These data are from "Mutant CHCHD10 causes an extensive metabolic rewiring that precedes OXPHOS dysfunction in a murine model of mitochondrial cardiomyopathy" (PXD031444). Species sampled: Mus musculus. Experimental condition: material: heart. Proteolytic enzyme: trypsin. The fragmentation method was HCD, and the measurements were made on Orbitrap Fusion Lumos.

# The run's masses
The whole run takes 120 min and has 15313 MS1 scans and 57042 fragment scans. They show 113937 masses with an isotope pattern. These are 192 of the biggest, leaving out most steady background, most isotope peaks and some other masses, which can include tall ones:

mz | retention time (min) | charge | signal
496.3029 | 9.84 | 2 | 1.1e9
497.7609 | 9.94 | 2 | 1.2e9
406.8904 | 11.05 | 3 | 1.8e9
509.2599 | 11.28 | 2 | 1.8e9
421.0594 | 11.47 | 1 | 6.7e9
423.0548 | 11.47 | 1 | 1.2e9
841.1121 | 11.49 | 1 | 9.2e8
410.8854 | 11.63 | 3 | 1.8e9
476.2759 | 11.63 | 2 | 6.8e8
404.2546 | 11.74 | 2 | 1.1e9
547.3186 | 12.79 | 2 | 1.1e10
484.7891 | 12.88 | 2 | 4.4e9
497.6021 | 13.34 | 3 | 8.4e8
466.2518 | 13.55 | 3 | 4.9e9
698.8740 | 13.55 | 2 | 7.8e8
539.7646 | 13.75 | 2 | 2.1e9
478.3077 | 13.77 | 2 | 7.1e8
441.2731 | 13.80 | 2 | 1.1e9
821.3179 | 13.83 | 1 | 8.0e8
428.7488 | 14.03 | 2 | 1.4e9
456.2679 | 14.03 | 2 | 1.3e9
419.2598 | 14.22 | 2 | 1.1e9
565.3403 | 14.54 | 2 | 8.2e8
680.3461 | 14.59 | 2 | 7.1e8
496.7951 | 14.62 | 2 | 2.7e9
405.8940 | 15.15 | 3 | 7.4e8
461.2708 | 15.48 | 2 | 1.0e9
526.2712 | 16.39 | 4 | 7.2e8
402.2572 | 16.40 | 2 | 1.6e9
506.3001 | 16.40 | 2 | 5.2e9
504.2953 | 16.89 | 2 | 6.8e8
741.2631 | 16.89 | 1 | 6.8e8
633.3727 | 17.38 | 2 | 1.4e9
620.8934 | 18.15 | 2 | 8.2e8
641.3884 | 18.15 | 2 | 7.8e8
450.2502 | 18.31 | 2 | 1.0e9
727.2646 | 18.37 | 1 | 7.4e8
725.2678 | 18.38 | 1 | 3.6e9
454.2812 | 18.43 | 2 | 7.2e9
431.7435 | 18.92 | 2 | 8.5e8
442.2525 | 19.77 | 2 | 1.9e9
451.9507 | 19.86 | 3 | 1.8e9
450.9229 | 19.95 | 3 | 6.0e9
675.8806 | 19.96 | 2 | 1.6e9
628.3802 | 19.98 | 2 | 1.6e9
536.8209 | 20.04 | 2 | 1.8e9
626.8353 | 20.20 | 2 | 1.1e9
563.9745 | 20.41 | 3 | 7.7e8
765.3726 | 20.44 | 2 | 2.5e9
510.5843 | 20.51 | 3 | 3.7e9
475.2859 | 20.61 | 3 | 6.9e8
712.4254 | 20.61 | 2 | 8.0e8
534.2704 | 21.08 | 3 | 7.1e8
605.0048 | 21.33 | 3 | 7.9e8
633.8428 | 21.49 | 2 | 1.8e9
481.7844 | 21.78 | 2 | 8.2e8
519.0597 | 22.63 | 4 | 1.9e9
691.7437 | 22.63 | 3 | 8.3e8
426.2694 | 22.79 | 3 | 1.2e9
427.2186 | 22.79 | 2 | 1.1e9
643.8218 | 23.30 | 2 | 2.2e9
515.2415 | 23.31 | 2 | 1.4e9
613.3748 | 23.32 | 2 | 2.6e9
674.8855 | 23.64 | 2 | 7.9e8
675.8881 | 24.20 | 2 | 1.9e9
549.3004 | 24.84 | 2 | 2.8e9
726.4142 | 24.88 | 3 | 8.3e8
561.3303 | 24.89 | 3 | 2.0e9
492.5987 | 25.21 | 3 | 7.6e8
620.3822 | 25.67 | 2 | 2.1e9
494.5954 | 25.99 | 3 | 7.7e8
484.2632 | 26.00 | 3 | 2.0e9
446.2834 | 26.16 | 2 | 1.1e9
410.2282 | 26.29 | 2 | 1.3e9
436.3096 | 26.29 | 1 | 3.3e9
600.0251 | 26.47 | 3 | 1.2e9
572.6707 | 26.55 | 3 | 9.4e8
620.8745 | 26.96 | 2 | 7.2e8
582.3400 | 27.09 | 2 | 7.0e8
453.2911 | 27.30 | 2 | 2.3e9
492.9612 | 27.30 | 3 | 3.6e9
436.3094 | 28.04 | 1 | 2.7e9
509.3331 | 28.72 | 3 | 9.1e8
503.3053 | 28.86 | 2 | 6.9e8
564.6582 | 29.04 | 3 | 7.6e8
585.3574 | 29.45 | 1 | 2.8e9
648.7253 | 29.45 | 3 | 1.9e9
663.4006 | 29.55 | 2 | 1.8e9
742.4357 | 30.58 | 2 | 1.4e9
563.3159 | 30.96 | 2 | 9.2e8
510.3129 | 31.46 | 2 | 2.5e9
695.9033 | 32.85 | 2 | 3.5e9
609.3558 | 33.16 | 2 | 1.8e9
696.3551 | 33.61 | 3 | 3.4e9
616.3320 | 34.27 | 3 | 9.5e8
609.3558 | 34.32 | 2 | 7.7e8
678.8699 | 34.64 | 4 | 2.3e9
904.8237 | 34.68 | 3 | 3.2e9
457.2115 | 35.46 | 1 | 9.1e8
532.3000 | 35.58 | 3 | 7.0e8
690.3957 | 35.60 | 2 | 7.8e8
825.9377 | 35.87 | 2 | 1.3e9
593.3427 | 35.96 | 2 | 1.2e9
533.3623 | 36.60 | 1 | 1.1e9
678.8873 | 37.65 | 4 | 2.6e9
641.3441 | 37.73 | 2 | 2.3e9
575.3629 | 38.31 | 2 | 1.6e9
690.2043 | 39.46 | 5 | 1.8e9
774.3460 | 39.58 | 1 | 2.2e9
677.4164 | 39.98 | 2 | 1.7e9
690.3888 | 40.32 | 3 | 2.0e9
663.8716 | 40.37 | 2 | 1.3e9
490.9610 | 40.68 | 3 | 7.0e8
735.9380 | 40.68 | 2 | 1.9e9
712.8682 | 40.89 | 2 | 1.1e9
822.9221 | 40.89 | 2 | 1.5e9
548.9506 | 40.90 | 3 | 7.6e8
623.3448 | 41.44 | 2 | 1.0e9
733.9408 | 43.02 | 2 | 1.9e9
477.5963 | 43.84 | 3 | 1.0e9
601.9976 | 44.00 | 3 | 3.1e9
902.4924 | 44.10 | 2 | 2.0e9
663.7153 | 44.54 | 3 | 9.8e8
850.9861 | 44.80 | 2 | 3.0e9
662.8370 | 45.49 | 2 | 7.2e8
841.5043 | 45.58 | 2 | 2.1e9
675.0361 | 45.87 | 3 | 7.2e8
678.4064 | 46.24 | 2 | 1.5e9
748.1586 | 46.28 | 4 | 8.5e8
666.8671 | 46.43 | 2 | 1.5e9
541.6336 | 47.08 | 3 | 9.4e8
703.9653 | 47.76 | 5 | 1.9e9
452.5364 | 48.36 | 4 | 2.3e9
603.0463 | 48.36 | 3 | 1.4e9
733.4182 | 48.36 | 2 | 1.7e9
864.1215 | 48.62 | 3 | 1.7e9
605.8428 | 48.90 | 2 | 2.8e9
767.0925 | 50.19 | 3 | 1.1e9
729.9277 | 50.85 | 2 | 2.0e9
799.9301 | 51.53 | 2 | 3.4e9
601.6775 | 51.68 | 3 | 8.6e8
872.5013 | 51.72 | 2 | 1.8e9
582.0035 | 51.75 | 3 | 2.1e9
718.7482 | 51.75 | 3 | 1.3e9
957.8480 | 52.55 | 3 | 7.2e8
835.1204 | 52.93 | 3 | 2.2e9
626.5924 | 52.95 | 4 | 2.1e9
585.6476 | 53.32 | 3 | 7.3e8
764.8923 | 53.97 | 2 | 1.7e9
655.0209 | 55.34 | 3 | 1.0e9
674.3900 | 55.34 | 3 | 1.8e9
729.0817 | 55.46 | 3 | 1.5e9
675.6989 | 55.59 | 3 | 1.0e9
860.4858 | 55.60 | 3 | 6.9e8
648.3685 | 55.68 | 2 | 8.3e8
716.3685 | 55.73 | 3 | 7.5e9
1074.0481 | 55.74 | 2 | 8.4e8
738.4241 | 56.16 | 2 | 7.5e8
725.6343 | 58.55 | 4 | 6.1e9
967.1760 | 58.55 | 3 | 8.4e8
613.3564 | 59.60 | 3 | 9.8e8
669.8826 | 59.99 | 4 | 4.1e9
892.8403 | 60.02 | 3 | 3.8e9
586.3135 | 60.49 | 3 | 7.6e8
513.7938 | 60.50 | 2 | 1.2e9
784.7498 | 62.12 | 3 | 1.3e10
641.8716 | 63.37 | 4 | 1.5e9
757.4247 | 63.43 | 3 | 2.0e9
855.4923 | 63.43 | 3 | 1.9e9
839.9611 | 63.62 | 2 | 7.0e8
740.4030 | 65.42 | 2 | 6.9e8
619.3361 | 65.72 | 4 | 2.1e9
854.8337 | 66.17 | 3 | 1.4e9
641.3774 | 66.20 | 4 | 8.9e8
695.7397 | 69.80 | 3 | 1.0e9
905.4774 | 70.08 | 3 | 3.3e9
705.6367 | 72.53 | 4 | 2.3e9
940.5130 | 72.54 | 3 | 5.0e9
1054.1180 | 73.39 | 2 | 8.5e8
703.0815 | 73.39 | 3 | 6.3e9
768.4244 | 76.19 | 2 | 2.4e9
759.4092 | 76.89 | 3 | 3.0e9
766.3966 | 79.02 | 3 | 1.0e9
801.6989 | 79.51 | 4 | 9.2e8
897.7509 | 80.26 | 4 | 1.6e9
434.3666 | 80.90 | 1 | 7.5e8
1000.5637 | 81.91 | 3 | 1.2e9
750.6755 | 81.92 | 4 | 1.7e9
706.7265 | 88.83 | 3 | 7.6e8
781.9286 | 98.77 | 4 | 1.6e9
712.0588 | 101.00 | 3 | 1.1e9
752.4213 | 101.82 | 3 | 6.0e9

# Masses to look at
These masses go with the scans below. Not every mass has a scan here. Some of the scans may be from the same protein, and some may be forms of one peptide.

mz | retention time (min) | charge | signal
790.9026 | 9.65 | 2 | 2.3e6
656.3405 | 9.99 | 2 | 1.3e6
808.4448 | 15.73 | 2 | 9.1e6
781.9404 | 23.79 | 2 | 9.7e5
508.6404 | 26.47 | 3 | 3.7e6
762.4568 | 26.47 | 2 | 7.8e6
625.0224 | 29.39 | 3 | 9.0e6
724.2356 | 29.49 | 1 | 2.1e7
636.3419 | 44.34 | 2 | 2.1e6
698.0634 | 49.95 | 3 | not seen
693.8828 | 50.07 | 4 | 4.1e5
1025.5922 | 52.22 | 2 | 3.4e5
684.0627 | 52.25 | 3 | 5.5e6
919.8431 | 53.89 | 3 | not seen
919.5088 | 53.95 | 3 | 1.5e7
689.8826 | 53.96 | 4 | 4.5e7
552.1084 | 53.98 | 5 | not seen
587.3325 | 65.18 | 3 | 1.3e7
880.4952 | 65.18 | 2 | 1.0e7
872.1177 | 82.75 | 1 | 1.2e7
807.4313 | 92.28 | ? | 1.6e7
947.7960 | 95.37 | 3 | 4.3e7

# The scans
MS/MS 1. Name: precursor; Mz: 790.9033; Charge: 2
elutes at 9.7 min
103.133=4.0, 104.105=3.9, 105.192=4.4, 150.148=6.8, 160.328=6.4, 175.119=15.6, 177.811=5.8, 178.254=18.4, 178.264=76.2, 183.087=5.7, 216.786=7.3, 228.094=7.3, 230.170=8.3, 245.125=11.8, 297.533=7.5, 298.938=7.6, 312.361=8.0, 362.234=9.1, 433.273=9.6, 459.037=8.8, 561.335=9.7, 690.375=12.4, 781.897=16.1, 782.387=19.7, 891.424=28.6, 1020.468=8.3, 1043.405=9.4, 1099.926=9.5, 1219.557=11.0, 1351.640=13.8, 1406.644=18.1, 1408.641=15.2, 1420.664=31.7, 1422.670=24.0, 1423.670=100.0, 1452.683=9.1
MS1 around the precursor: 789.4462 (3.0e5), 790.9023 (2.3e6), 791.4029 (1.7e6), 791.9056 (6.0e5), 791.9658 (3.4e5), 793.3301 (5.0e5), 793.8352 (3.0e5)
Putative peptide: [+304.2071]-GAQENGTGQATSR (prob. 90%)
Matched peaks:
103.133=4.0 (n/a), 104.105=3.9 (n/a), 105.192=4.4 (n/a), 150.148=6.8 (n/a), 160.328=6.4 (n/a), 175.119=15.6 (y1), 177.811=5.8 (n/a), 178.254=18.4 (n/a), 178.264=76.2 (n/a), 183.087=5.7 (n/a), 216.786=7.3 (n/a), 228.094=7.3 (n/a), 230.170=8.3 (n/a), 245.125=11.8 (y2-NH3), 297.533=7.5 (n/a), 298.938=7.6 (n/a), 312.361=8.0 (n/a), 362.234=9.1 (b1), 433.273=9.6 (b2), 459.037=8.8 (n/a), 561.335=9.7 (b3), 690.375=12.4 (b4), 781.897=16.1 (p-H2O++), 782.387=19.7 (p-NH3++), 891.424=28.6 (y9), 1020.468=8.3 (y10), 1043.405=9.4 (n/a), 1099.926=9.5 (n/a), 1219.557=11.0 (y12), 1351.640=13.8 (n/a), 1406.644=18.1 (n/a), 1408.641=15.2 (n/a), 1420.664=31.7 (n/a), 1422.670=24.0 (n/a), 1423.670=100.0 (n/a), 1452.683=9.1 (n/a)

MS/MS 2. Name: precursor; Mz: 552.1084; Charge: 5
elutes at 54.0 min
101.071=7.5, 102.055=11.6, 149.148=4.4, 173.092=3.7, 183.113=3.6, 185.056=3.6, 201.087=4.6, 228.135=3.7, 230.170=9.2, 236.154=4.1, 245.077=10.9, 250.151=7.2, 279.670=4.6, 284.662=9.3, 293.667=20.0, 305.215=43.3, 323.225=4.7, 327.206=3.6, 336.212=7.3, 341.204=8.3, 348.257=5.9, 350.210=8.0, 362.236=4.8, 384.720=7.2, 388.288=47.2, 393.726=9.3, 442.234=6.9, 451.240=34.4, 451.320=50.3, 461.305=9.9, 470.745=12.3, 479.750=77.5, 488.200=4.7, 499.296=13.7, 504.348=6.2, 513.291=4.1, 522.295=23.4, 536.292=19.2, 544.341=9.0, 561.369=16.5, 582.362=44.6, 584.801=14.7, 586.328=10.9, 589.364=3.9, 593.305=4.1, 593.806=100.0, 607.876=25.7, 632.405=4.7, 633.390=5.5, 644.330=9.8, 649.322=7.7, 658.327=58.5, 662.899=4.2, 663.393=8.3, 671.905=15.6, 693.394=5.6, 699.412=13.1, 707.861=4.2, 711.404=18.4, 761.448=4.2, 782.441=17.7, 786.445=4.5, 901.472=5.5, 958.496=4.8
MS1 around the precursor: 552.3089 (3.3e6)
Putative peptide: [+304.2071]-GHSLSDGLDEVQK[+304.2071]AEMK[+304.2071] (prob. 99%)
Matched peaks:
101.071=7.5 (imm Q), 102.055=11.6 (imm E), 149.148=4.4 (n/a), 173.092=3.7 (internal AE-CO), 183.113=3.6 (n/a), 185.056=3.6 (n/a), 201.087=4.6 (internal AE), 228.135=3.7 (internal VQ), 230.170=9.2 (n/a), 236.154=4.1 (n/a), 245.077=10.9 (internal DE), 250.151=7.2 (b2++), 279.670=4.6 (n/a), 284.662=9.3 (b3-H2O++), 293.667=20.0 (b3++), 305.215=43.3 (intact tag), 323.225=4.7 (n/a), 327.206=3.6 (n/a), 336.212=7.3 (n/a), 341.204=8.3 (b4-H2O++), 348.257=5.9 (n/a), 350.210=8.0 (b4++), 362.236=4.8 (b1), 384.720=7.2 (b5-H2O++), 388.288=47.2 (n/a), 393.726=9.3 (b5++), 442.234=6.9 (b6-H2O++), 451.240=34.4 (b6++), 451.320=50.3 (y1), 461.305=9.9 (n/a), 470.745=12.3 (b7-H2O++), 479.750=77.5 (b7++), 488.200=4.7 (n/a), 499.296=13.7 (b2), 504.348=6.2 (internal K[+304.2071]A), 513.291=4.1 (n/a), 522.295=23.4 (n/a), 536.292=19.2 (b8++), 544.341=9.0 (n/a), 561.369=16.5 (internal QK[+304.2071]), 582.362=44.6 (y2), 584.801=14.7 (b9-H2O++), 586.328=10.9 (b3), 589.364=3.9 (n/a), 593.305=4.1 (n/a), 593.806=100.0 (b9++), 607.876=25.7 (y5++), 632.405=4.7 (internal QK[+304.2071]A), 633.390=5.5 (internal K[+304.2071]AE), 644.330=9.8 (n/a), 649.322=7.7 (b10-H2O++), 658.327=58.5 (b10++), 662.899=4.2 (y6-H2O++), 663.393=8.3 (y6-NH3++), 671.905=15.6 (y6++), 693.394=5.6 (y3-H2O), 699.412=13.1 (b4), 707.861=4.2 (b11++), 711.404=18.4 (y3), 761.448=4.2 (internal QK[+304.2071]AE), 782.441=17.7 (y4), 786.445=4.5 (b5), 901.472=5.5 (b6), 958.496=4.8 (b7)

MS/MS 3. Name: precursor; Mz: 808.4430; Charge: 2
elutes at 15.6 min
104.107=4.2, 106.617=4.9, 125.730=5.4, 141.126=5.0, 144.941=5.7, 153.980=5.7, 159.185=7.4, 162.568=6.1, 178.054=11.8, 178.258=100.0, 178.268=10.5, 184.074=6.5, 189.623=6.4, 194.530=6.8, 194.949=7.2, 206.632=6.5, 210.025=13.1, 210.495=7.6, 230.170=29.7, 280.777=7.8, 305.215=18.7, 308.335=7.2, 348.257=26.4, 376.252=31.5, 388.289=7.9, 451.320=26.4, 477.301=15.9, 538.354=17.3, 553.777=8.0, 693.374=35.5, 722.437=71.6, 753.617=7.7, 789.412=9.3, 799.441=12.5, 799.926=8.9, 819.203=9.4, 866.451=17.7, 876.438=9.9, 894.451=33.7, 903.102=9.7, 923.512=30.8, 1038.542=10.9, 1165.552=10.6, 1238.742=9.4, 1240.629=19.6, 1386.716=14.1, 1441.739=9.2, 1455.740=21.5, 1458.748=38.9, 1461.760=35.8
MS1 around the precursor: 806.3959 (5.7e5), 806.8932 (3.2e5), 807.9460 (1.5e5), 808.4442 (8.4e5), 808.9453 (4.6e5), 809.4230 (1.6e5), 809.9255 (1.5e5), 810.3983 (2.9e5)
Putative peptide: [+304.2071]-ATTDNSPSSK[+304.2071] (prob. 99%)
Matched peaks:
104.107=4.2 (n/a), 106.617=4.9 (n/a), 125.730=5.4 (n/a), 141.126=5.0 (n/a), 144.941=5.7 (n/a), 153.980=5.7 (n/a), 159.185=7.4 (n/a), 162.568=6.1 (n/a), 178.054=11.8 (n/a), 178.258=100.0 (n/a), 178.268=10.5 (n/a), 184.074=6.5 (n/a), 189.623=6.4 (n/a), 194.530=6.8 (n/a), 194.949=7.2 (n/a), 206.632=6.5 (n/a), 210.025=13.1 (n/a), 210.495=7.6 (n/a), 230.170=29.7 (n/a), 280.777=7.8 (n/a), 305.215=18.7 (intact tag), 308.335=7.2 (n/a), 348.257=26.4 (a1), 376.252=31.5 (b1), 388.289=7.9 (n/a), 451.320=26.4 (y1), 477.301=15.9 (b2), 538.354=17.3 (y2), 553.777=8.0 (n/a), 693.374=35.5 (b4), 722.437=71.6 (y4), 753.617=7.7 (n/a), 789.412=9.3 (b5-H2O), 799.441=12.5 (p-H2O++), 799.926=8.9 (p-NH3++), 819.203=9.4 (n/a), 866.451=17.7 (a6), 876.438=9.9 (b6-H2O), 894.451=33.7 (b6), 903.102=9.7 (n/a), 923.512=30.8 (y6), 1038.542=10.9 (y7), 1165.552=10.6 (b9), 1238.742=9.4 (n/a), 1240.629=19.6 (y9), 1386.716=14.1 (n/a), 1441.739=9.2 (n/a), 1455.740=21.5 (n/a), 1458.748=38.9 (n/a), 1461.760=35.8 (n/a)

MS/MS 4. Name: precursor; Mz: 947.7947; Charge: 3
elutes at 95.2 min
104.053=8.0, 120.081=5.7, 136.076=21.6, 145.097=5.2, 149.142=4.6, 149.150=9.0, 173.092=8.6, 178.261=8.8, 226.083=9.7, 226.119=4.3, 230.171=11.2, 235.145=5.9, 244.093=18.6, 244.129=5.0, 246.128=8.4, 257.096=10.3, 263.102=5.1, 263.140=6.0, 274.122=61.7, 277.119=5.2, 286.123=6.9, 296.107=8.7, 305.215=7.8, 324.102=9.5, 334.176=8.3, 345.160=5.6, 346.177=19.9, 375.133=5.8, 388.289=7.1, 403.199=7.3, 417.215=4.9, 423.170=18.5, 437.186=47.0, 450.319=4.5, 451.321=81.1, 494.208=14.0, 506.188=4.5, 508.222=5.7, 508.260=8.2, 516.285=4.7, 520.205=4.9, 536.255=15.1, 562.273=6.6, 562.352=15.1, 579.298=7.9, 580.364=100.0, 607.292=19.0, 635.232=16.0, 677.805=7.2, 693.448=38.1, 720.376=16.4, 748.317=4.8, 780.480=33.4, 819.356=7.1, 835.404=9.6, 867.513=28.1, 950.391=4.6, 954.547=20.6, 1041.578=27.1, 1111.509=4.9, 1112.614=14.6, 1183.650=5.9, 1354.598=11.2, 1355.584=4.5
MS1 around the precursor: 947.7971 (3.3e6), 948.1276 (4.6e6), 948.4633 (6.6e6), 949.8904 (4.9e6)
Putative peptide: unassigned

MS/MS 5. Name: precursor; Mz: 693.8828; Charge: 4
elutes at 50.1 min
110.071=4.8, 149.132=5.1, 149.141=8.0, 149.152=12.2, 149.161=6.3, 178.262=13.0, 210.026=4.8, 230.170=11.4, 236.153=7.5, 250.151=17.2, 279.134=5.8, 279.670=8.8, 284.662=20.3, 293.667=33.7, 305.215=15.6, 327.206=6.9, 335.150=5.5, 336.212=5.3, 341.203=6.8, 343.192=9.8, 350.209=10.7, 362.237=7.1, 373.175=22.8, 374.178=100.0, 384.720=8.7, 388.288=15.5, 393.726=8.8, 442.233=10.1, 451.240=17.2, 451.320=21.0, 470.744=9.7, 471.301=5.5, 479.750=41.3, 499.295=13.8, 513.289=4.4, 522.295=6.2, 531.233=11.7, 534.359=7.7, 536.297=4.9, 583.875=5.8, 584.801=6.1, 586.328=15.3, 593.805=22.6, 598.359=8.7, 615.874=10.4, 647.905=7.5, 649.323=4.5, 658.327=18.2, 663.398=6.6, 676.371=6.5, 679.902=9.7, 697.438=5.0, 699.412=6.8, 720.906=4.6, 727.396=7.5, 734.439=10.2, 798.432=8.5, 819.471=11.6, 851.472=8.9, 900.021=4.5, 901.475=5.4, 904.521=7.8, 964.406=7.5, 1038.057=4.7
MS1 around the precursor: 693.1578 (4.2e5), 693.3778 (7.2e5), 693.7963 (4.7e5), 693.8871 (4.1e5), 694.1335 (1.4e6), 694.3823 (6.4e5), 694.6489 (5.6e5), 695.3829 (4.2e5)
Compared with scan 2, this peptide measures about 16.00 Da heavier. Recurring here: that scan's b5++, b6, b6++, b7++, b8++, b9++, b10++ and y1. Shifted by that mass, divided by the ion's charge: scan 2's y2 to 598.36, y3 to 727.40, y4 to 798.43, y5++ to 615.87, y6++ to 679.90.
Putative peptide: [+304.2071]-GHSLSDGLDEVQK[+304.2071]AEM[+15.9949]K[+304.2071] (prob. 99%)
Matched peaks:
110.071=4.8 (imm H), 149.132=5.1 (n/a), 149.141=8.0 (n/a), 149.152=12.2 (n/a), 149.161=6.3 (n/a), 178.262=13.0 (n/a), 210.026=4.8 (n/a), 230.170=11.4 (n/a), 236.153=7.5 (n/a), 250.151=17.2 (b2++), 279.134=5.8 (n/a), 279.670=8.8 (n/a), 284.662=20.3 (b3-H2O++), 293.667=33.7 (b3++), 305.215=15.6 (intact tag), 327.206=6.9 (n/a), 335.150=5.5 (n/a), 336.212=5.3 (n/a), 341.203=6.8 (b4-H2O++), 343.192=9.8 (n/a), 350.209=10.7 (b4++), 362.237=7.1 (b1), 373.175=22.8 (internal LSDG), 374.178=100.0 (n/a), 384.720=8.7 (b5-H2O++), 388.288=15.5 (n/a), 393.726=8.8 (b5++), 442.233=10.1 (b6-H2O++), 451.240=17.2 (b6++), 451.320=21.0 (y1), 470.744=9.7 (b7-H2O++), 471.301=5.5 (a2), 479.750=41.3 (b7++), 499.295=13.8 (b2), 513.289=4.4 (n/a), 522.295=6.2 (n/a), 531.233=11.7 (n/a), 534.359=7.7 (y2-CH4SO), 536.297=4.9 (b8++), 583.875=5.8 (y5-CH4SO++), 584.801=6.1 (b9-H2O++), 586.328=15.3 (b3), 593.805=22.6 (b9++), 598.359=8.7 (y2), 615.874=10.4 (y5++), 647.905=7.5 (y6-CH4SO++), 649.323=4.5 (b10-H2O++), 658.327=18.2 (b10++), 663.398=6.6 (y3-CH4SO), 676.371=6.5 (n/a), 679.902=9.7 (y6++), 697.438=5.0 (n/a), 699.412=6.8 (b4), 720.906=4.6 (n/a), 727.396=7.5 (y3), 734.439=10.2 (y4-CH4SO), 798.432=8.5 (y4), 819.471=11.6 (y9-CH4SO++), 851.472=8.9 (y9++), 900.021=4.5 (n/a), 901.475=5.4 (b6), 904.521=7.8 (n/a), 964.406=7.5 (n/a), 1038.057=4.7 (n/a)

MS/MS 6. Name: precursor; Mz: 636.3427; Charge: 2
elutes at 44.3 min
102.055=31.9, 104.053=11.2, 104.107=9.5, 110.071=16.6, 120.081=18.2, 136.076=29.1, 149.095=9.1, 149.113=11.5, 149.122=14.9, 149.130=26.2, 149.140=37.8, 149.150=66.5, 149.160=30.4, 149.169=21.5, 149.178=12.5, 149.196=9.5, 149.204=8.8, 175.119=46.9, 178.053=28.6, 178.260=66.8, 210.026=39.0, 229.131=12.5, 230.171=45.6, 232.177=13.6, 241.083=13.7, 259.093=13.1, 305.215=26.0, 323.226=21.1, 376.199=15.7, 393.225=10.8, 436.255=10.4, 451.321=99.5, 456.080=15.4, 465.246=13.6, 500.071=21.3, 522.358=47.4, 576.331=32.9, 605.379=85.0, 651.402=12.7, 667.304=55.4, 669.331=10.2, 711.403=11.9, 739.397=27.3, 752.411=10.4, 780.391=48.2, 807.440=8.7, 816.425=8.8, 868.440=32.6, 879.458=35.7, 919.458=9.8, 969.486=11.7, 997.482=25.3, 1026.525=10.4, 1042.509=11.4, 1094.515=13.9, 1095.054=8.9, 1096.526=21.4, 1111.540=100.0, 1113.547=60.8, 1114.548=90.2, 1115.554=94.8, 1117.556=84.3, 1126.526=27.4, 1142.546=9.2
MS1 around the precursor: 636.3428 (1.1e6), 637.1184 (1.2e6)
Putative peptide: [+304.2071]-C[+57.0215]SDIVFAR (prob. 99%)
Matched peaks:
102.055=31.9 (n/a), 104.053=11.2 (n/a), 104.107=9.5 (n/a), 110.071=16.6 (n/a), 120.081=18.2 (imm F), 136.076=29.1 (n/a), 149.095=9.1 (n/a), 149.113=11.5 (n/a), 149.122=14.9 (n/a), 149.130=26.2 (n/a), 149.140=37.8 (n/a), 149.150=66.5 (n/a), 149.160=30.4 (n/a), 149.169=21.5 (n/a), 149.178=12.5 (n/a), 149.196=9.5 (n/a), 149.204=8.8 (n/a), 175.119=46.9 (y1), 178.053=28.6 (n/a), 178.260=66.8 (n/a), 210.026=39.0 (n/a), 229.131=12.5 (y2-NH3), 230.171=45.6 (n/a), 232.177=13.6 (n/a), 241.083=13.7 (n/a), 259.093=13.1 (n/a), 305.215=26.0 (intact tag), 323.226=21.1 (n/a), 376.199=15.7 (y3-NH3), 393.225=10.8 (y3), 436.255=10.4 (n/a), 451.321=99.5 (n/a), 456.080=15.4 (n/a), 465.246=13.6 (b1), 500.071=21.3 (n/a), 522.358=47.4 (n/a), 576.331=32.9 (n/a), 605.379=85.0 (y5), 651.402=12.7 (n/a), 667.304=55.4 (b3), 669.331=10.2 (n/a), 711.403=11.9 (n/a), 739.397=27.3 (n/a), 752.411=10.4 (n/a), 780.391=48.2 (b4), 807.440=8.7 (y7), 816.425=8.8 (n/a), 868.440=32.6 (n/a), 879.458=35.7 (b5), 919.458=9.8 (n/a), 969.486=11.7 (n/a), 997.482=25.3 (n/a), 1026.525=10.4 (b6), 1042.509=11.4 (n/a), 1094.515=13.9 (n/a), 1095.054=8.9 (n/a), 1096.526=21.4 (n/a), 1111.540=100.0 (n/a), 1113.547=60.8 (n/a), 1114.548=90.2 (n/a), 1115.554=94.8 (n/a), 1117.556=84.3 (n/a), 1126.526=27.4 (n/a), 1142.546=9.2 (n/a)

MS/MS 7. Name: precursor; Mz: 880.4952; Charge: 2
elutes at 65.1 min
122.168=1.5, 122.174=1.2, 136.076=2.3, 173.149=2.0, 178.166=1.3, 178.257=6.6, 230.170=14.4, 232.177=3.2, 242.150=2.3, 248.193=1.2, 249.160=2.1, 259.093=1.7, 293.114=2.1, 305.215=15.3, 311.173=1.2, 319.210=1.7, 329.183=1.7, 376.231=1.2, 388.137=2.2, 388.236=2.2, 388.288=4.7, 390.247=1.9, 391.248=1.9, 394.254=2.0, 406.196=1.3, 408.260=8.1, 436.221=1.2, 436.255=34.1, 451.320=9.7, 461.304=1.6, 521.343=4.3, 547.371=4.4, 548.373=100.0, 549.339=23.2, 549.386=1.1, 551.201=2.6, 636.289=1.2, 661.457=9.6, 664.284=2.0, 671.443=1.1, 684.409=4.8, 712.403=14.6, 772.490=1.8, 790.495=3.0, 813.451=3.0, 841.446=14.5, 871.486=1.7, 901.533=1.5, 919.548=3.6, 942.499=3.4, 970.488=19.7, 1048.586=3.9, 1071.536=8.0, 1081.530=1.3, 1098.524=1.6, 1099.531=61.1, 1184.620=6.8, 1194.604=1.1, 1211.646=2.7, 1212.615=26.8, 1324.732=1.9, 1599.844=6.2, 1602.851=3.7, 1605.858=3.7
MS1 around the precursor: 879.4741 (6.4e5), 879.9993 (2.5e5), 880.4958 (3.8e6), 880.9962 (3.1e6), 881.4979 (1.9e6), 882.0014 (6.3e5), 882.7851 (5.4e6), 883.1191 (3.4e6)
Putative peptide: [+304.2071]-MLYEEEIPK[+304.2071] (prob. 99%)
Matched peaks:
122.168=1.5 (n/a), 122.174=1.2 (n/a), 136.076=2.3 (imm Y), 173.149=2.0 (n/a), 178.166=1.3 (n/a), 178.257=6.6 (n/a), 230.170=14.4 (n/a), 232.177=3.2 (n/a), 242.150=2.3 (n/a), 248.193=1.2 (n/a), 249.160=2.1 (n/a), 259.093=1.7 (internal EE), 293.114=2.1 (internal YE), 305.215=15.3 (intact tag), 311.173=1.2 (n/a), 319.210=1.7 (n/a), 329.183=1.7 (n/a), 376.231=1.2 (n/a), 388.137=2.2 (internal EEE), 388.236=2.2 (n/a), 388.288=4.7 (n/a), 390.247=1.9 (n/a), 391.248=1.9 (n/a), 394.254=2.0 (n/a), 406.196=1.3 (internal LYE), 408.260=8.1 (a1), 436.221=1.2 (n/a), 436.255=34.1 (b1), 451.320=9.7 (y1), 461.304=1.6 (n/a), 521.343=4.3 (a2), 547.371=4.4 (n/a), 548.373=100.0 (y2), 549.339=23.2 (b2), 549.386=1.1 (n/a), 551.201=2.6 (internal YEEE), 636.289=1.2 (n/a), 661.457=9.6 (y3), 664.284=2.0 (n/a), 671.443=1.1 (n/a), 684.409=4.8 (a3), 712.403=14.6 (b3), 772.490=1.8 (y4-H2O), 790.495=3.0 (y4), 813.451=3.0 (a4), 841.446=14.5 (b4), 871.486=1.7 (p-H2O++), 901.533=1.5 (y5-H2O), 919.548=3.6 (y5), 942.499=3.4 (a5), 970.488=19.7 (b5), 1048.586=3.9 (y6), 1071.536=8.0 (a6), 1081.530=1.3 (b6-H2O), 1098.524=1.6 (n/a), 1099.531=61.1 (b6), 1184.620=6.8 (a7), 1194.604=1.1 (b7-H2O), 1211.646=2.7 (y7), 1212.615=26.8 (b7), 1324.732=1.9 (y8), 1599.844=6.2 (n/a), 1602.851=3.7 (n/a), 1605.858=3.7 (n/a)

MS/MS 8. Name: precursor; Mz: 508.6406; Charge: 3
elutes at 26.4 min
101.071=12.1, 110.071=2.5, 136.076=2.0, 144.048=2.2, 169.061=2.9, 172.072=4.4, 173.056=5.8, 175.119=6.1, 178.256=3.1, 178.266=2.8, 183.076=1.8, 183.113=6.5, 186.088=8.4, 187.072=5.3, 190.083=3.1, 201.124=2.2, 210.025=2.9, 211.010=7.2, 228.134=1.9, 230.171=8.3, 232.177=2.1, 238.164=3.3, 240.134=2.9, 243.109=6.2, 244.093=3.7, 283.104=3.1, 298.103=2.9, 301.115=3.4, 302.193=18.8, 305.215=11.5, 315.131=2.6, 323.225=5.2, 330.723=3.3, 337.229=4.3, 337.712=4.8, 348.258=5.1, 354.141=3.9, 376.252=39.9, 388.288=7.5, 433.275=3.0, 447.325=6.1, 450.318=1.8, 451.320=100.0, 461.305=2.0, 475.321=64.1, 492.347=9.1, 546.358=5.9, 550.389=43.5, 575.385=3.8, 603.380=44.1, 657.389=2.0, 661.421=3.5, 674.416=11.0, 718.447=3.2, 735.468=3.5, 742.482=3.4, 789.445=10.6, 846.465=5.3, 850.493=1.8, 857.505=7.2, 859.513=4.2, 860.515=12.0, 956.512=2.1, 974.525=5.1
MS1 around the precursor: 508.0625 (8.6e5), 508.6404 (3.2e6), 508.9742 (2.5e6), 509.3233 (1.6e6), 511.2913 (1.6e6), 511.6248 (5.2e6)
Putative peptide: [+304.2071]-AVQADGQVK[+304.2071] (prob. 99%)
Matched peaks:
101.071=12.1 (imm Q), 110.071=2.5 (n/a), 136.076=2.0 (n/a), 144.048=2.2 (n/a), 169.061=2.9 (n/a), 172.072=4.4 (n/a), 173.056=5.8 (internal DG), 175.119=6.1 (n/a), 178.256=3.1 (n/a), 178.266=2.8 (n/a), 183.076=1.8 (n/a), 183.113=6.5 (n/a), 186.088=8.4 (internal GQ), 187.072=5.3 (internal AD), 190.083=3.1 (n/a), 201.124=2.2 (n/a), 210.025=2.9 (n/a), 211.010=7.2 (n/a), 228.134=1.9 (internal VQ), 230.171=8.3 (n/a), 232.177=2.1 (n/a), 238.164=3.3 (n/a), 240.134=2.9 (n/a), 243.109=6.2 (n/a), 244.093=3.7 (internal ADG), 283.104=3.1 (n/a), 298.103=2.9 (n/a), 301.115=3.4 (internal DGQ), 302.193=18.8 (n/a), 305.215=11.5 (intact tag), 315.131=2.6 (internal QAD), 323.225=5.2 (n/a), 330.723=3.3 (n/a), 337.229=4.3 (n/a), 337.712=4.8 (n/a), 348.258=5.1 (a1), 354.141=3.9 (n/a), 376.252=39.9 (b1), 388.288=7.5 (n/a), 433.275=3.0 (n/a), 447.325=6.1 (a2), 450.318=1.8 (n/a), 451.320=100.0 (y1), 461.305=2.0 (n/a), 475.321=64.1 (b2), 492.347=9.1 (n/a), 546.358=5.9 (n/a), 550.389=43.5 (y2), 575.385=3.8 (a3), 603.380=44.1 (b3), 657.389=2.0 (b4-NH3), 661.421=3.5 (y3-NH3), 674.416=11.0 (b4), 718.447=3.2 (y4-NH3), 735.468=3.5 (y4), 742.482=3.4 (n/a), 789.445=10.6 (b5), 846.465=5.3 (b6), 850.493=1.8 (y5), 857.505=7.2 (n/a), 859.513=4.2 (n/a), 860.515=12.0 (n/a), 956.512=2.1 (b7-H2O), 974.525=5.1 (b7)

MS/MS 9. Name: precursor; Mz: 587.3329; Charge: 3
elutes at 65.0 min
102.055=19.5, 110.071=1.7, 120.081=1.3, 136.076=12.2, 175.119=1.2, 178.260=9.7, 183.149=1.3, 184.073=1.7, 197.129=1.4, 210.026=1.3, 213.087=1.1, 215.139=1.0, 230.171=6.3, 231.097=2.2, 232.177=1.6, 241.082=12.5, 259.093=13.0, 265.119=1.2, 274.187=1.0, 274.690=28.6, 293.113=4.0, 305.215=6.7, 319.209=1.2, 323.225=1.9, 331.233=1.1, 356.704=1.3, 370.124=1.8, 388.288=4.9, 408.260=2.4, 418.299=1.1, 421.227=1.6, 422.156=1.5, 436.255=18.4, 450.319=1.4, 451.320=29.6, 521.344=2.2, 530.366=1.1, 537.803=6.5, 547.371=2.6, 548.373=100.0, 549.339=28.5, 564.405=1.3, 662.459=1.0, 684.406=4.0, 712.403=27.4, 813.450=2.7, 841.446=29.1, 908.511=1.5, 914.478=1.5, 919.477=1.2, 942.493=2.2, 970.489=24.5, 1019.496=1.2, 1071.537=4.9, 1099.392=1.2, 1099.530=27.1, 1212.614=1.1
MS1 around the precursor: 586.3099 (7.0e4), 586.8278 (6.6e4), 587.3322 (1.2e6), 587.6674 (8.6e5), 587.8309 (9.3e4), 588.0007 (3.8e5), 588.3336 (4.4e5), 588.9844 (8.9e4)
Same neutral mass as scan 7, in a different charge state and at about the same time. The peaks in common include that scan's b2, b3, b4, b5, b6, b7, y1 and y2.
Putative peptide: [+304.2071]-MLYEEEIPK[+304.2071] (prob. 99%)
Matched peaks:
102.055=19.5 (imm E), 110.071=1.7 (n/a), 120.081=1.3 (n/a), 136.076=12.2 (imm Y), 175.119=1.2 (n/a), 178.260=9.7 (n/a), 183.149=1.3 (n/a), 184.073=1.7 (n/a), 197.129=1.4 (n/a), 210.026=1.3 (n/a), 213.087=1.1 (n/a), 215.139=1.0 (n/a), 230.171=6.3 (n/a), 231.097=2.2 (internal EE-CO), 232.177=1.6 (n/a), 241.082=12.5 (internal EE-H2O), 259.093=13.0 (internal EE), 265.119=1.2 (internal YE-CO), 274.187=1.0 (n/a), 274.690=28.6 (y2++), 293.113=4.0 (internal YE), 305.215=6.7 (intact tag), 319.209=1.2 (n/a), 323.225=1.9 (n/a), 331.233=1.1 (y3++), 356.704=1.3 (n/a), 370.124=1.8 (n/a), 388.288=4.9 (n/a), 408.260=2.4 (a1), 418.299=1.1 (n/a), 421.227=1.6 (n/a), 422.156=1.5 (internal YEE), 436.255=18.4 (b1), 450.319=1.4 (n/a), 451.320=29.6 (y1), 521.344=2.2 (a2), 530.366=1.1 (y2-H2O), 537.803=6.5 (n/a), 547.371=2.6 (n/a), 548.373=100.0 (y2), 549.339=28.5 (b2), 564.405=1.3 (n/a), 662.459=1.0 (n/a), 684.406=4.0 (a3), 712.403=27.4 (b3), 813.450=2.7 (a4), 841.446=29.1 (b4), 908.511=1.5 (n/a), 914.478=1.5 (n/a), 919.477=1.2 (n/a), 942.493=2.2 (a5), 970.489=24.5 (b5), 1019.496=1.2 (n/a), 1071.537=4.9 (a6), 1099.392=1.2 (n/a), 1099.530=27.1 (b6), 1212.614=1.1 (b7)

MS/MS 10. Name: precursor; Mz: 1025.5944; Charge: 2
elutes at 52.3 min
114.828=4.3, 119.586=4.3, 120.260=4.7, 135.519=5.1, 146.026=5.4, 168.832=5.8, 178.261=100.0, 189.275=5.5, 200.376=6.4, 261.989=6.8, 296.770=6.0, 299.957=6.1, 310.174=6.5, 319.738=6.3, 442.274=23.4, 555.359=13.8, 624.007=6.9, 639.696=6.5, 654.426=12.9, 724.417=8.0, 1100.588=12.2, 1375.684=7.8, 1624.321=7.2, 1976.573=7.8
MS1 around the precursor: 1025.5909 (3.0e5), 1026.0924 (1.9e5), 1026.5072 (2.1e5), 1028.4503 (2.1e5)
Putative peptide: [+304.2071]-HLVTSEELISEGK[+304.2071] (prob. 90%)
Matched peaks:
114.828=4.3 (n/a), 119.586=4.3 (n/a), 120.260=4.7 (n/a), 135.519=5.1 (n/a), 146.026=5.4 (n/a), 168.832=5.8 (n/a), 178.261=100.0 (n/a), 189.275=5.5 (n/a), 200.376=6.4 (n/a), 261.989=6.8 (n/a), 296.770=6.0 (n/a), 299.957=6.1 (n/a), 310.174=6.5 (n/a), 319.738=6.3 (n/a), 442.274=23.4 (b1), 555.359=13.8 (b2), 624.007=6.9 (n/a), 639.696=6.5 (n/a), 654.426=12.9 (b3), 724.417=8.0 (y4), 1100.588=12.2 (b7), 1375.684=7.8 (n/a), 1624.321=7.2 (n/a), 1976.573=7.8 (n/a)

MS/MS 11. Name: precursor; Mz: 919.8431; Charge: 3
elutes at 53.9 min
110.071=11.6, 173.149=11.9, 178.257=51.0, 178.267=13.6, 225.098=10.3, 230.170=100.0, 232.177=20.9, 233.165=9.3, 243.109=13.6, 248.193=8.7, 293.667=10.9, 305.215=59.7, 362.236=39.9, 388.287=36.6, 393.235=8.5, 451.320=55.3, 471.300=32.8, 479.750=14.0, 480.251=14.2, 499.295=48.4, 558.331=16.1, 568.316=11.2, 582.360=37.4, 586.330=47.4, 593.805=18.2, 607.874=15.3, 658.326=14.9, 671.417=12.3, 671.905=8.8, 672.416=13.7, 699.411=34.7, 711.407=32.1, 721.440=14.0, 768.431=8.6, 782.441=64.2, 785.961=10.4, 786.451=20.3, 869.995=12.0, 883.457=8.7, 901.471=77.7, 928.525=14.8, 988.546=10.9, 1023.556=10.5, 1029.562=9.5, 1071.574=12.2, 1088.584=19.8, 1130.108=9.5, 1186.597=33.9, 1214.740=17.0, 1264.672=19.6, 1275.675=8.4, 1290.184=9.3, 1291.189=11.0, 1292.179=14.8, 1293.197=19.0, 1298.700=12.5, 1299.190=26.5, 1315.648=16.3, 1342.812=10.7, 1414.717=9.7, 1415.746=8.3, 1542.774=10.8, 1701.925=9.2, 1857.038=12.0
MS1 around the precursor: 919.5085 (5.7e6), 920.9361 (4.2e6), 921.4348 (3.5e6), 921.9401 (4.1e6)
Putative peptide: [+304.2071]-GHSLSDGLDEVQK[+304.2071]AEMK[+304.2071] via the M+1 peak (prob. 99%)
Matched peaks:
110.071=11.6 (imm H), 173.149=11.9 (n/a), 178.257=51.0 (n/a), 178.267=13.6 (n/a), 225.098=10.3 (internal HS), 230.170=100.0 (n/a), 232.177=20.9 (n/a), 233.165=9.3 (n/a), 243.109=13.6 (n/a), 248.193=8.7 (n/a), 293.667=10.9 (b3++), 305.215=59.7 (intact tag), 362.236=39.9 (b1), 388.287=36.6 (n/a), 393.235=8.5 (n/a), 451.320=55.3 (y1), 471.300=32.8 (a2), 479.750=14.0 (b7++), 480.251=14.2 (b7++ iso1), 499.295=48.4 (b2), 558.331=16.1 (a3), 568.316=11.2 (b3-H2O), 582.360=37.4 (y2), 586.330=47.4 (b3), 593.805=18.2 (b9++), 607.874=15.3 (y5++), 658.326=14.9 (b10++), 671.417=12.3 (a4), 671.905=8.8 (y6++), 672.416=13.7 (a4 iso1), 699.411=34.7 (b4), 711.407=32.1 (y3), 721.440=14.0 (y7++), 768.431=8.6 (b5-H2O), 782.441=64.2 (y4), 785.961=10.4 (y8++), 786.451=20.3 (b5), 869.995=12.0 (n/a), 883.457=8.7 (b6-H2O), 901.471=77.7 (b6), 928.525=14.8 (y11++), 988.546=10.9 (n/a), 1023.556=10.5 (b14++), 1029.562=9.5 (y13++), 1071.574=12.2 (b8), 1088.584=19.8 (n/a), 1130.108=9.5 (n/a), 1186.597=33.9 (b9), 1214.740=17.0 (y5), 1264.672=19.6 (n/a), 1275.675=8.4 (n/a), 1290.184=9.3 (n/a), 1291.189=11.0 (n/a), 1292.179=14.8 (n/a), 1293.197=19.0 (n/a), 1298.700=12.5 (n/a), 1299.190=26.5 (n/a), 1315.648=16.3 (b10), 1342.812=10.7 (y6), 1414.717=9.7 (b11), 1415.746=8.3 (n/a), 1542.774=10.8 (b12), 1701.925=9.2 (n/a), 1857.038=12.0 (n/a)

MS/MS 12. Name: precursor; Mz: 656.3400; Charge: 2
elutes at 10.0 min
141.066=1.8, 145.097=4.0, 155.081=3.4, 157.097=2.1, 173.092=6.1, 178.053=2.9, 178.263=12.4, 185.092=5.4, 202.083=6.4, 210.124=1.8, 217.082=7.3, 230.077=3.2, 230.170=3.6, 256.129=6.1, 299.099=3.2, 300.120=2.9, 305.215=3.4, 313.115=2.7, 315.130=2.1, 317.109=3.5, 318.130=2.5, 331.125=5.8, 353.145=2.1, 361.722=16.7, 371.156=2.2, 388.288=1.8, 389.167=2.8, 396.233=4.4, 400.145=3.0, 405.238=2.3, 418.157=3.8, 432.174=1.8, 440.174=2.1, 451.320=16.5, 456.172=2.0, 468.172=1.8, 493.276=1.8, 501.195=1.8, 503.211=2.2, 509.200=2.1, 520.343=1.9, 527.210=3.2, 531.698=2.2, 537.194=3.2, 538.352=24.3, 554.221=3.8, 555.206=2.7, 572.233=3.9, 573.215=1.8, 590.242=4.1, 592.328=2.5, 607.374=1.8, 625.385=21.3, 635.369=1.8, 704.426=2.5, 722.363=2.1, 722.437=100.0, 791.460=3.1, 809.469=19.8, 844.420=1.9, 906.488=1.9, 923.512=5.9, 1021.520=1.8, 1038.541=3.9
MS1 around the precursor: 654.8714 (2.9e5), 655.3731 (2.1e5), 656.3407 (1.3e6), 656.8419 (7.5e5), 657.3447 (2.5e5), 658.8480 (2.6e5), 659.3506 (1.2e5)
Against scan 3, the neutral mass is about 304.21 Da lighter. The peaks in common include scan 3's y1, y2, y4, y6 and y7. Shifted by that mass: scan 3's b2 to 173.09, b4 to 389.17, b6 to 590.24.
Putative peptide: ATTDNSPSSK[+304.2071] (prob. 99%)
Matched peaks:
141.066=1.8 (n/a), 145.097=4.0 (a2), 155.081=3.4 (b2-H2O), 157.097=2.1 (internal SP-CO), 173.092=6.1 (b2), 178.053=2.9 (n/a), 178.263=12.4 (n/a), 185.092=5.4 (internal SP), 202.083=6.4 (internal NS), 210.124=1.8 (n/a), 217.082=7.3 (internal TD), 230.077=3.2 (internal DN), 230.170=3.6 (n/a), 256.129=6.1 (b3-H2O), 299.099=3.2 (internal DNS-H2O), 300.120=2.9 (internal TTD-H2O), 305.215=3.4 (intact tag), 313.115=2.7 (internal TDN-H2O), 315.130=2.1 (n/a), 317.109=3.5 (internal DNS), 318.130=2.5 (internal TTD), 331.125=5.8 (internal TDN), 353.145=2.1 (n/a), 361.722=16.7 (n/a), 371.156=2.2 (b4-H2O), 388.288=1.8 (n/a), 389.167=2.8 (b4), 396.233=4.4 (y5-H2O++), 400.145=3.0 (n/a), 405.238=2.3 (y5++), 418.157=3.8 (internal TDNS), 432.174=1.8 (internal TTDN), 440.174=2.1 (n/a), 451.320=16.5 (y1), 456.172=2.0 (n/a), 468.172=1.8 (n/a), 493.276=1.8 (n/a), 501.195=1.8 (n/a), 503.211=2.2 (b5), 509.200=2.1 (n/a), 520.343=1.9 (y2-H2O), 527.210=3.2 (n/a), 531.698=2.2 (n/a), 537.194=3.2 (n/a), 538.352=24.3 (y2), 554.221=3.8 (n/a), 555.206=2.7 (n/a), 572.233=3.9 (b6-H2O), 573.215=1.8 (b6-NH3), 590.242=4.1 (b6), 592.328=2.5 (n/a), 607.374=1.8 (y3-H2O), 625.385=21.3 (y3), 635.369=1.8 (n/a), 704.426=2.5 (y4-H2O), 722.363=2.1 (n/a), 722.437=100.0 (y4), 791.460=3.1 (y5-H2O), 809.469=19.8 (y5), 844.420=1.9 (n/a), 906.488=1.9 (y6-NH3), 923.512=5.9 (y6), 1021.520=1.8 (y7-NH3), 1038.541=3.9 (y7)

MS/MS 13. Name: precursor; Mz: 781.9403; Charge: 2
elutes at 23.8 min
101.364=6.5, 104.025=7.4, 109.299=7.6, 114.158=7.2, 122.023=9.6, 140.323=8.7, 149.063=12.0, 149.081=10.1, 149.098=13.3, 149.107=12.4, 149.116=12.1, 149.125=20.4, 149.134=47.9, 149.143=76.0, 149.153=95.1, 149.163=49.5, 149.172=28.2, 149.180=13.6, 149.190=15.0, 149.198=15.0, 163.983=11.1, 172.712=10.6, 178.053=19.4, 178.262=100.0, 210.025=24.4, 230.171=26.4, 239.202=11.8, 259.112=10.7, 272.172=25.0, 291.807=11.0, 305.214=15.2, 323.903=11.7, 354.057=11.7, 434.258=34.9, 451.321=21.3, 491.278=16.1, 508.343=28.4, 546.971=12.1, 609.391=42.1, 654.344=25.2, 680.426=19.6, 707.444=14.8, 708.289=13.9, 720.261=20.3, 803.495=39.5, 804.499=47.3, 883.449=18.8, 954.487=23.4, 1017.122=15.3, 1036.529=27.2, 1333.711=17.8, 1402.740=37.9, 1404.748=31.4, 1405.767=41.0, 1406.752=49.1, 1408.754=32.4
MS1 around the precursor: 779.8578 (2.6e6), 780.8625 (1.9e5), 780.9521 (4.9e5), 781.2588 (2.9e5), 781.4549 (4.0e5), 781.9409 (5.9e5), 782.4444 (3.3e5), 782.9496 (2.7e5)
Putative peptide: [+304.2071]-EGYQTATGK[+304.2071] (prob. 99%)
Matched peaks:
101.364=6.5 (n/a), 104.025=7.4 (n/a), 109.299=7.6 (n/a), 114.158=7.2 (n/a), 122.023=9.6 (n/a), 140.323=8.7 (n/a), 149.063=12.0 (n/a), 149.081=10.1 (n/a), 149.098=13.3 (n/a), 149.107=12.4 (n/a), 149.116=12.1 (n/a), 149.125=20.4 (n/a), 149.134=47.9 (n/a), 149.143=76.0 (n/a), 149.153=95.1 (n/a), 149.163=49.5 (n/a), 149.172=28.2 (n/a), 149.180=13.6 (n/a), 149.190=15.0 (n/a), 149.198=15.0 (n/a), 163.983=11.1 (n/a), 172.712=10.6 (n/a), 178.053=19.4 (n/a), 178.262=100.0 (n/a), 210.025=24.4 (n/a), 230.171=26.4 (n/a), 239.202=11.8 (n/a), 259.112=10.7 (n/a), 272.172=25.0 (n/a), 291.807=11.0 (n/a), 305.214=15.2 (intact tag), 323.903=11.7 (n/a), 354.057=11.7 (n/a), 434.258=34.9 (b1), 451.321=21.3 (y1), 491.278=16.1 (b2), 508.343=28.4 (y2), 546.971=12.1 (n/a), 609.391=42.1 (y3), 654.344=25.2 (b3), 680.426=19.6 (y4), 707.444=14.8 (n/a), 708.289=13.9 (n/a), 720.261=20.3 (n/a), 803.495=39.5 (n/a), 804.499=47.3 (n/a), 883.449=18.8 (b5), 954.487=23.4 (b6), 1017.122=15.3 (n/a), 1036.529=27.2 (n/a), 1333.711=17.8 (n/a), 1402.740=37.9 (n/a), 1404.748=31.4 (n/a), 1405.767=41.0 (n/a), 1406.752=49.1 (n/a), 1408.754=32.4 (n/a)

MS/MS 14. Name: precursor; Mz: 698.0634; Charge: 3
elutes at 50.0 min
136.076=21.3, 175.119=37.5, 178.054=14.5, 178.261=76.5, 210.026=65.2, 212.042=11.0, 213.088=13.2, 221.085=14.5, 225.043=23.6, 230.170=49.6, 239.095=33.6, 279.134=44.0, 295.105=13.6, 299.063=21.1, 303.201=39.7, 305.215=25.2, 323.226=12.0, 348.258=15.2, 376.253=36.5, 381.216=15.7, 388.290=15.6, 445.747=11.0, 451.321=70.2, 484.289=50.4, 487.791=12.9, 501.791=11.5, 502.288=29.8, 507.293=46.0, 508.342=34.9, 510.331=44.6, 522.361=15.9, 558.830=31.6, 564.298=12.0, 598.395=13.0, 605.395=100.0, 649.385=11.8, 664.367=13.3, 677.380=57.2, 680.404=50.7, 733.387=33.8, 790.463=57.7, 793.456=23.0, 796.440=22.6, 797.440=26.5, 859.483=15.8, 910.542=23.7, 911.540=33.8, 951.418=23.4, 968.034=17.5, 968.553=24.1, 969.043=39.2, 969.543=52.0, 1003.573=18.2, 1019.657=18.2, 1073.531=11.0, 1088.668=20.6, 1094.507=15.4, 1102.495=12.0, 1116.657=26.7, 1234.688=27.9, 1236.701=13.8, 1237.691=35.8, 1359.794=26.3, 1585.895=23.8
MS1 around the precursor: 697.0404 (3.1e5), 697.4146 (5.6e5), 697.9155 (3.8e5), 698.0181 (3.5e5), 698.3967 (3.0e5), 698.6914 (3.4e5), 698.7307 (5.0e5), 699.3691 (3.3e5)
Putative peptide: [+304.2071]-AMPEPQDGELK[+304.2071]IR (prob. 90%)
Matched peaks:
136.076=21.3 (n/a), 175.119=37.5 (y1), 178.054=14.5 (n/a), 178.261=76.5 (n/a), 210.026=65.2 (n/a), 212.042=11.0 (n/a), 213.088=13.2 (n/a), 221.085=14.5 (n/a), 225.043=23.6 (n/a), 230.170=49.6 (n/a), 239.095=33.6 (n/a), 279.134=44.0 (n/a), 295.105=13.6 (n/a), 299.063=21.1 (n/a), 303.201=39.7 (n/a), 305.215=25.2 (intact tag), 323.226=12.0 (n/a), 348.258=15.2 (a1), 376.253=36.5 (b1), 381.216=15.7 (n/a), 388.290=15.6 (n/a), 445.747=11.0 (n/a), 451.321=70.2 (n/a), 484.289=50.4 (n/a), 487.791=12.9 (n/a), 501.791=11.5 (n/a), 502.288=29.8 (n/a), 507.293=46.0 (b2), 508.342=34.9 (n/a), 510.331=44.6 (y6++), 522.361=15.9 (n/a), 558.830=31.6 (n/a), 564.298=12.0 (n/a), 598.395=13.0 (n/a), 605.395=100.0 (n/a), 649.385=11.8 (n/a), 664.367=13.3 (n/a), 677.380=57.2 (n/a), 680.404=50.7 (y9++), 733.387=33.8 (b4), 790.463=57.7 (n/a), 793.456=23.0 (y11++), 796.440=22.6 (n/a), 797.440=26.5 (n/a), 859.483=15.8 (n/a), 910.542=23.7 (n/a), 911.540=33.8 (n/a), 951.418=23.4 (n/a), 968.034=17.5 (n/a), 968.553=24.1 (n/a), 969.043=39.2 (n/a), 969.543=52.0 (n/a), 1003.573=18.2 (n/a), 1019.657=18.2 (y6), 1073.531=11.0 (b7), 1088.668=20.6 (n/a), 1094.507=15.4 (n/a), 1102.495=12.0 (n/a), 1116.657=26.7 (n/a), 1234.688=27.9 (n/a), 1236.701=13.8 (n/a), 1237.691=35.8 (n/a), 1359.794=26.3 (y9), 1585.895=23.8 (y11)

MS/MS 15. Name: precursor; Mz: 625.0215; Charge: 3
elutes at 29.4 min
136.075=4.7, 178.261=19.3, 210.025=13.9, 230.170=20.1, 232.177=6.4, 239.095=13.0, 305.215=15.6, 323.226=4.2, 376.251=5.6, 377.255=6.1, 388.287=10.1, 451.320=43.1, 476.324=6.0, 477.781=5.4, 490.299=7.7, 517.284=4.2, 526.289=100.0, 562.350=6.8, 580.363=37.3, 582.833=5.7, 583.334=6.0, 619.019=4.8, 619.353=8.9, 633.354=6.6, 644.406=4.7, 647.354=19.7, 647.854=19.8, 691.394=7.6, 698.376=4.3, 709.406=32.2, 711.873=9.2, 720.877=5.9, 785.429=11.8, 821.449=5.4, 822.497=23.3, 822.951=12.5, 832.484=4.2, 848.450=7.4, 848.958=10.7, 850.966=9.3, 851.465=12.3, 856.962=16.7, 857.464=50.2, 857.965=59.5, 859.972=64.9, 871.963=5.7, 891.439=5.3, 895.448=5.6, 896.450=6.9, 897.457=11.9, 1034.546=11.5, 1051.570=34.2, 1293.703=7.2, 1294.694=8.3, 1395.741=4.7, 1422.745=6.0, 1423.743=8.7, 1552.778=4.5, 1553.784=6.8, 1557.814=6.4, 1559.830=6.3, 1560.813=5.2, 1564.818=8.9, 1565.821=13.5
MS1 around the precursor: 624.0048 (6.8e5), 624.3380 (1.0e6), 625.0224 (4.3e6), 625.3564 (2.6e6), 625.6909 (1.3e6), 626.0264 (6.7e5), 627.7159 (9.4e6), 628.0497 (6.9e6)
Putative peptide: [+304.2071]-RLSSTSDIEEK[+304.2071] (prob. 90%)
Matched peaks:
136.075=4.7 (n/a), 178.261=19.3 (n/a), 210.025=13.9 (n/a), 230.170=20.1 (n/a), 232.177=6.4 (n/a), 239.095=13.0 (n/a), 305.215=15.6 (intact tag), 323.226=4.2 (n/a), 376.251=5.6 (n/a), 377.255=6.1 (n/a), 388.287=10.1 (n/a), 451.320=43.1 (y1), 476.324=6.0 (n/a), 477.781=5.4 (n/a), 490.299=7.7 (n/a), 517.284=4.2 (b7-H2O++), 526.289=100.0 (b7++), 562.350=6.8 (y2-H2O), 580.363=37.3 (y2), 582.833=5.7 (b8++), 583.334=6.0 (b8++ iso1), 619.019=4.8 (p-H2O+++), 619.353=8.9 (p-NH3+++), 633.354=6.6 (n/a), 644.406=4.7 (b3-NH3), 647.354=19.7 (b9++), 647.854=19.8 (b9++ iso1), 691.394=7.6 (y3-H2O), 698.376=4.3 (n/a), 709.406=32.2 (y3), 711.873=9.2 (b10++), 720.877=5.9 (n/a), 785.429=11.8 (n/a), 821.449=5.4 (n/a), 822.497=23.3 (y4), 822.951=12.5 (n/a), 832.484=4.2 (b5-NH3), 848.450=7.4 (n/a), 848.958=10.7 (n/a), 850.966=9.3 (n/a), 851.465=12.3 (n/a), 856.962=16.7 (n/a), 857.464=50.2 (n/a), 857.965=59.5 (n/a), 859.972=64.9 (n/a), 871.963=5.7 (n/a), 891.439=5.3 (n/a), 895.448=5.6 (n/a), 896.450=6.9 (n/a), 897.457=11.9 (n/a), 1034.546=11.5 (b7-NH3), 1051.570=34.2 (b7), 1293.703=7.2 (b9), 1294.694=8.3 (n/a), 1395.741=4.7 (n/a), 1422.745=6.0 (b10), 1423.743=8.7 (b10 iso1), 1552.778=4.5 (n/a), 1553.784=6.8 (n/a), 1557.814=6.4 (n/a), 1559.830=6.3 (n/a), 1560.813=5.2 (n/a), 1564.818=8.9 (n/a), 1565.821=13.5 (n/a)

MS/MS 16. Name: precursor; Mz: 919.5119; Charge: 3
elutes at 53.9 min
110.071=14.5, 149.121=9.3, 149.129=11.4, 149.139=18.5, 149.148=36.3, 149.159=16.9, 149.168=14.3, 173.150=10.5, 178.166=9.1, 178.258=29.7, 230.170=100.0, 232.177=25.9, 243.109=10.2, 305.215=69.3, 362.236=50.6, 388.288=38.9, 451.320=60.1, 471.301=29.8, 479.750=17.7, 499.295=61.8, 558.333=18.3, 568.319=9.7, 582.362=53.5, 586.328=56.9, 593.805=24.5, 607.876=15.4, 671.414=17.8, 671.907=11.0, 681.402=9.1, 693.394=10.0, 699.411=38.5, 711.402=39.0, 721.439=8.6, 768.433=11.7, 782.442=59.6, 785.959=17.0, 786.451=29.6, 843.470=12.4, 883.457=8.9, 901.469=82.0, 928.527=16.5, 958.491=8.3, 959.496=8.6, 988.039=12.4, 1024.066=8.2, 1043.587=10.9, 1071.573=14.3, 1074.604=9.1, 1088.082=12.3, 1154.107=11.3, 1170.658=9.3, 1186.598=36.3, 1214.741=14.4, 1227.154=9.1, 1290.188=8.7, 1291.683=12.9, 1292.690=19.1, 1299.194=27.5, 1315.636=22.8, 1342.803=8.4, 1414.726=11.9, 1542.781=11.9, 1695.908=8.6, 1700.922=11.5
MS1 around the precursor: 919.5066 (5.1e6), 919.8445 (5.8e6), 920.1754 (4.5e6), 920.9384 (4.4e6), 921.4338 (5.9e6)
The same neutral mass as scan 2, in a different charge state and at about the same time. The peaks in common include that scan's b7++, b9++, y1, y2, y3, y4, y5++ and y6++.
Putative peptide: [+304.2071]-GHSLSDGLDEVQK[+304.2071]AEMK[+304.2071] (prob. 99%)
Matched peaks:
110.071=14.5 (imm H), 149.121=9.3 (n/a), 149.129=11.4 (n/a), 149.139=18.5 (n/a), 149.148=36.3 (n/a), 149.159=16.9 (n/a), 149.168=14.3 (n/a), 173.150=10.5 (n/a), 178.166=9.1 (n/a), 178.258=29.7 (n/a), 230.170=100.0 (n/a), 232.177=25.9 (n/a), 243.109=10.2 (n/a), 305.215=69.3 (intact tag), 362.236=50.6 (b1), 388.288=38.9 (n/a), 451.320=60.1 (y1), 471.301=29.8 (a2), 479.750=17.7 (b7++), 499.295=61.8 (b2), 558.333=18.3 (a3), 568.319=9.7 (b3-H2O), 582.362=53.5 (y2), 586.328=56.9 (b3), 593.805=24.5 (b9++), 607.876=15.4 (y5++), 671.414=17.8 (a4), 671.907=11.0 (y6++), 681.402=9.1 (b4-H2O), 693.394=10.0 (y3-H2O), 699.411=38.5 (b4), 711.402=39.0 (y3), 721.439=8.6 (y7++), 768.433=11.7 (b5-H2O), 782.442=59.6 (y4), 785.959=17.0 (y8++), 786.451=29.6 (b5), 843.470=12.4 (y9++), 883.457=8.9 (b6-H2O), 901.469=82.0 (b6), 928.527=16.5 (y11++), 958.491=8.3 (b7), 959.496=8.6 (b7 iso1), 988.039=12.4 (b13++), 1024.066=8.2 (n/a), 1043.587=10.9 (a8), 1071.573=14.3 (b8), 1074.604=9.1 (n/a), 1088.082=12.3 (b15++), 1154.107=11.3 (n/a), 1170.658=9.3 (n/a), 1186.598=36.3 (b9), 1214.741=14.4 (y5), 1227.154=9.1 (n/a), 1290.188=8.7 (n/a), 1291.683=12.9 (n/a), 1292.690=19.1 (n/a), 1299.194=27.5 (n/a), 1315.636=22.8 (b10), 1342.803=8.4 (y6), 1414.726=11.9 (b11), 1542.781=11.9 (b12), 1695.908=8.6 (n/a), 1700.922=11.5 (n/a)

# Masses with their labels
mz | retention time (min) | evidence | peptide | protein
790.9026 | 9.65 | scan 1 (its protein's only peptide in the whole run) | [+304.2071]-GAQENGTGQATSR | Cd34 (rests on one peptide)
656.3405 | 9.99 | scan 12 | ATTDNSPSSK[+304.2071] | Gap43
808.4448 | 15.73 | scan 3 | [+304.2071]-ATTDNSPSSK[+304.2071] | Gap43
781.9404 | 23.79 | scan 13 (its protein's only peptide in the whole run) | [+304.2071]-EGYQTATGK[+304.2071] | Adgrl4 (rests on one peptide)
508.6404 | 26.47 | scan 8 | [+304.2071]-AVQADGQVK[+304.2071] | Pdcd6ip
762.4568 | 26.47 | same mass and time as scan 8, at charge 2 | [+304.2071]-AVQADGQVK[+304.2071] | Pdcd6ip
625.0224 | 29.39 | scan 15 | [+304.2071]-RLSSTSDIEEK[+304.2071] | Ppp1r12b
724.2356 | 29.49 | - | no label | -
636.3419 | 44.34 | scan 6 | [+304.2071]-C[+57.0215]SDIVFAR | Pdcd6ip
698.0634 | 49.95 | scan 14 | [+304.2071]-AMPEPQDGELK[+304.2071]IR | Vat1l
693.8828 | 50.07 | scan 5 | [+304.2071]-GHSLSDGLDEVQK[+304.2071]AEM[+15.9949]K[+304.2071] | Mtx2
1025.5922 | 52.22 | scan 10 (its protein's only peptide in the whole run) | [+304.2071]-HLVTSEELISEGK[+304.2071] | Nudt5 (rests on one peptide)
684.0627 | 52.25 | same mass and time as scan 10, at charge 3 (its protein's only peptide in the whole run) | [+304.2071]-HLVTSEELISEGK[+304.2071] | Nudt5 (rests on one peptide)
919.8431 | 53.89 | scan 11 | [+304.2071]-GHSLSDGLDEVQK[+304.2071]AEMK[+304.2071] via the M+1 peak | Mtx2
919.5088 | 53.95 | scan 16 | [+304.2071]-GHSLSDGLDEVQK[+304.2071]AEMK[+304.2071] | Mtx2
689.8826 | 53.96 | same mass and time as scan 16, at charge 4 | [+304.2071]-GHSLSDGLDEVQK[+304.2071]AEMK[+304.2071] | Mtx2
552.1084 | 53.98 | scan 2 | [+304.2071]-GHSLSDGLDEVQK[+304.2071]AEMK[+304.2071] | Mtx2
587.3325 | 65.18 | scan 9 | [+304.2071]-MLYEEEIPK[+304.2071] | Ppp1r12b
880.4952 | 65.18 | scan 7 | [+304.2071]-MLYEEEIPK[+304.2071] | Ppp1r12b
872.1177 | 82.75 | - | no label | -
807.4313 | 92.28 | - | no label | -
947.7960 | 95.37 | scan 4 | no label | -

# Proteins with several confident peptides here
- Scans 6 and 8: 2 peptides of Programmed cell death 6-interacting protein (Pdcd6ip, Q9WU78). These scans cover residues 502-510 and 691-698 of its 869 residues.
- Scans 7, 9 and 15: 2 peptides of Protein phosphatase 1 regulatory subunit 12B (Ppp1r12b, Q8BG95). These scans cover residues 338-346 and 500-510 of its 976 residues.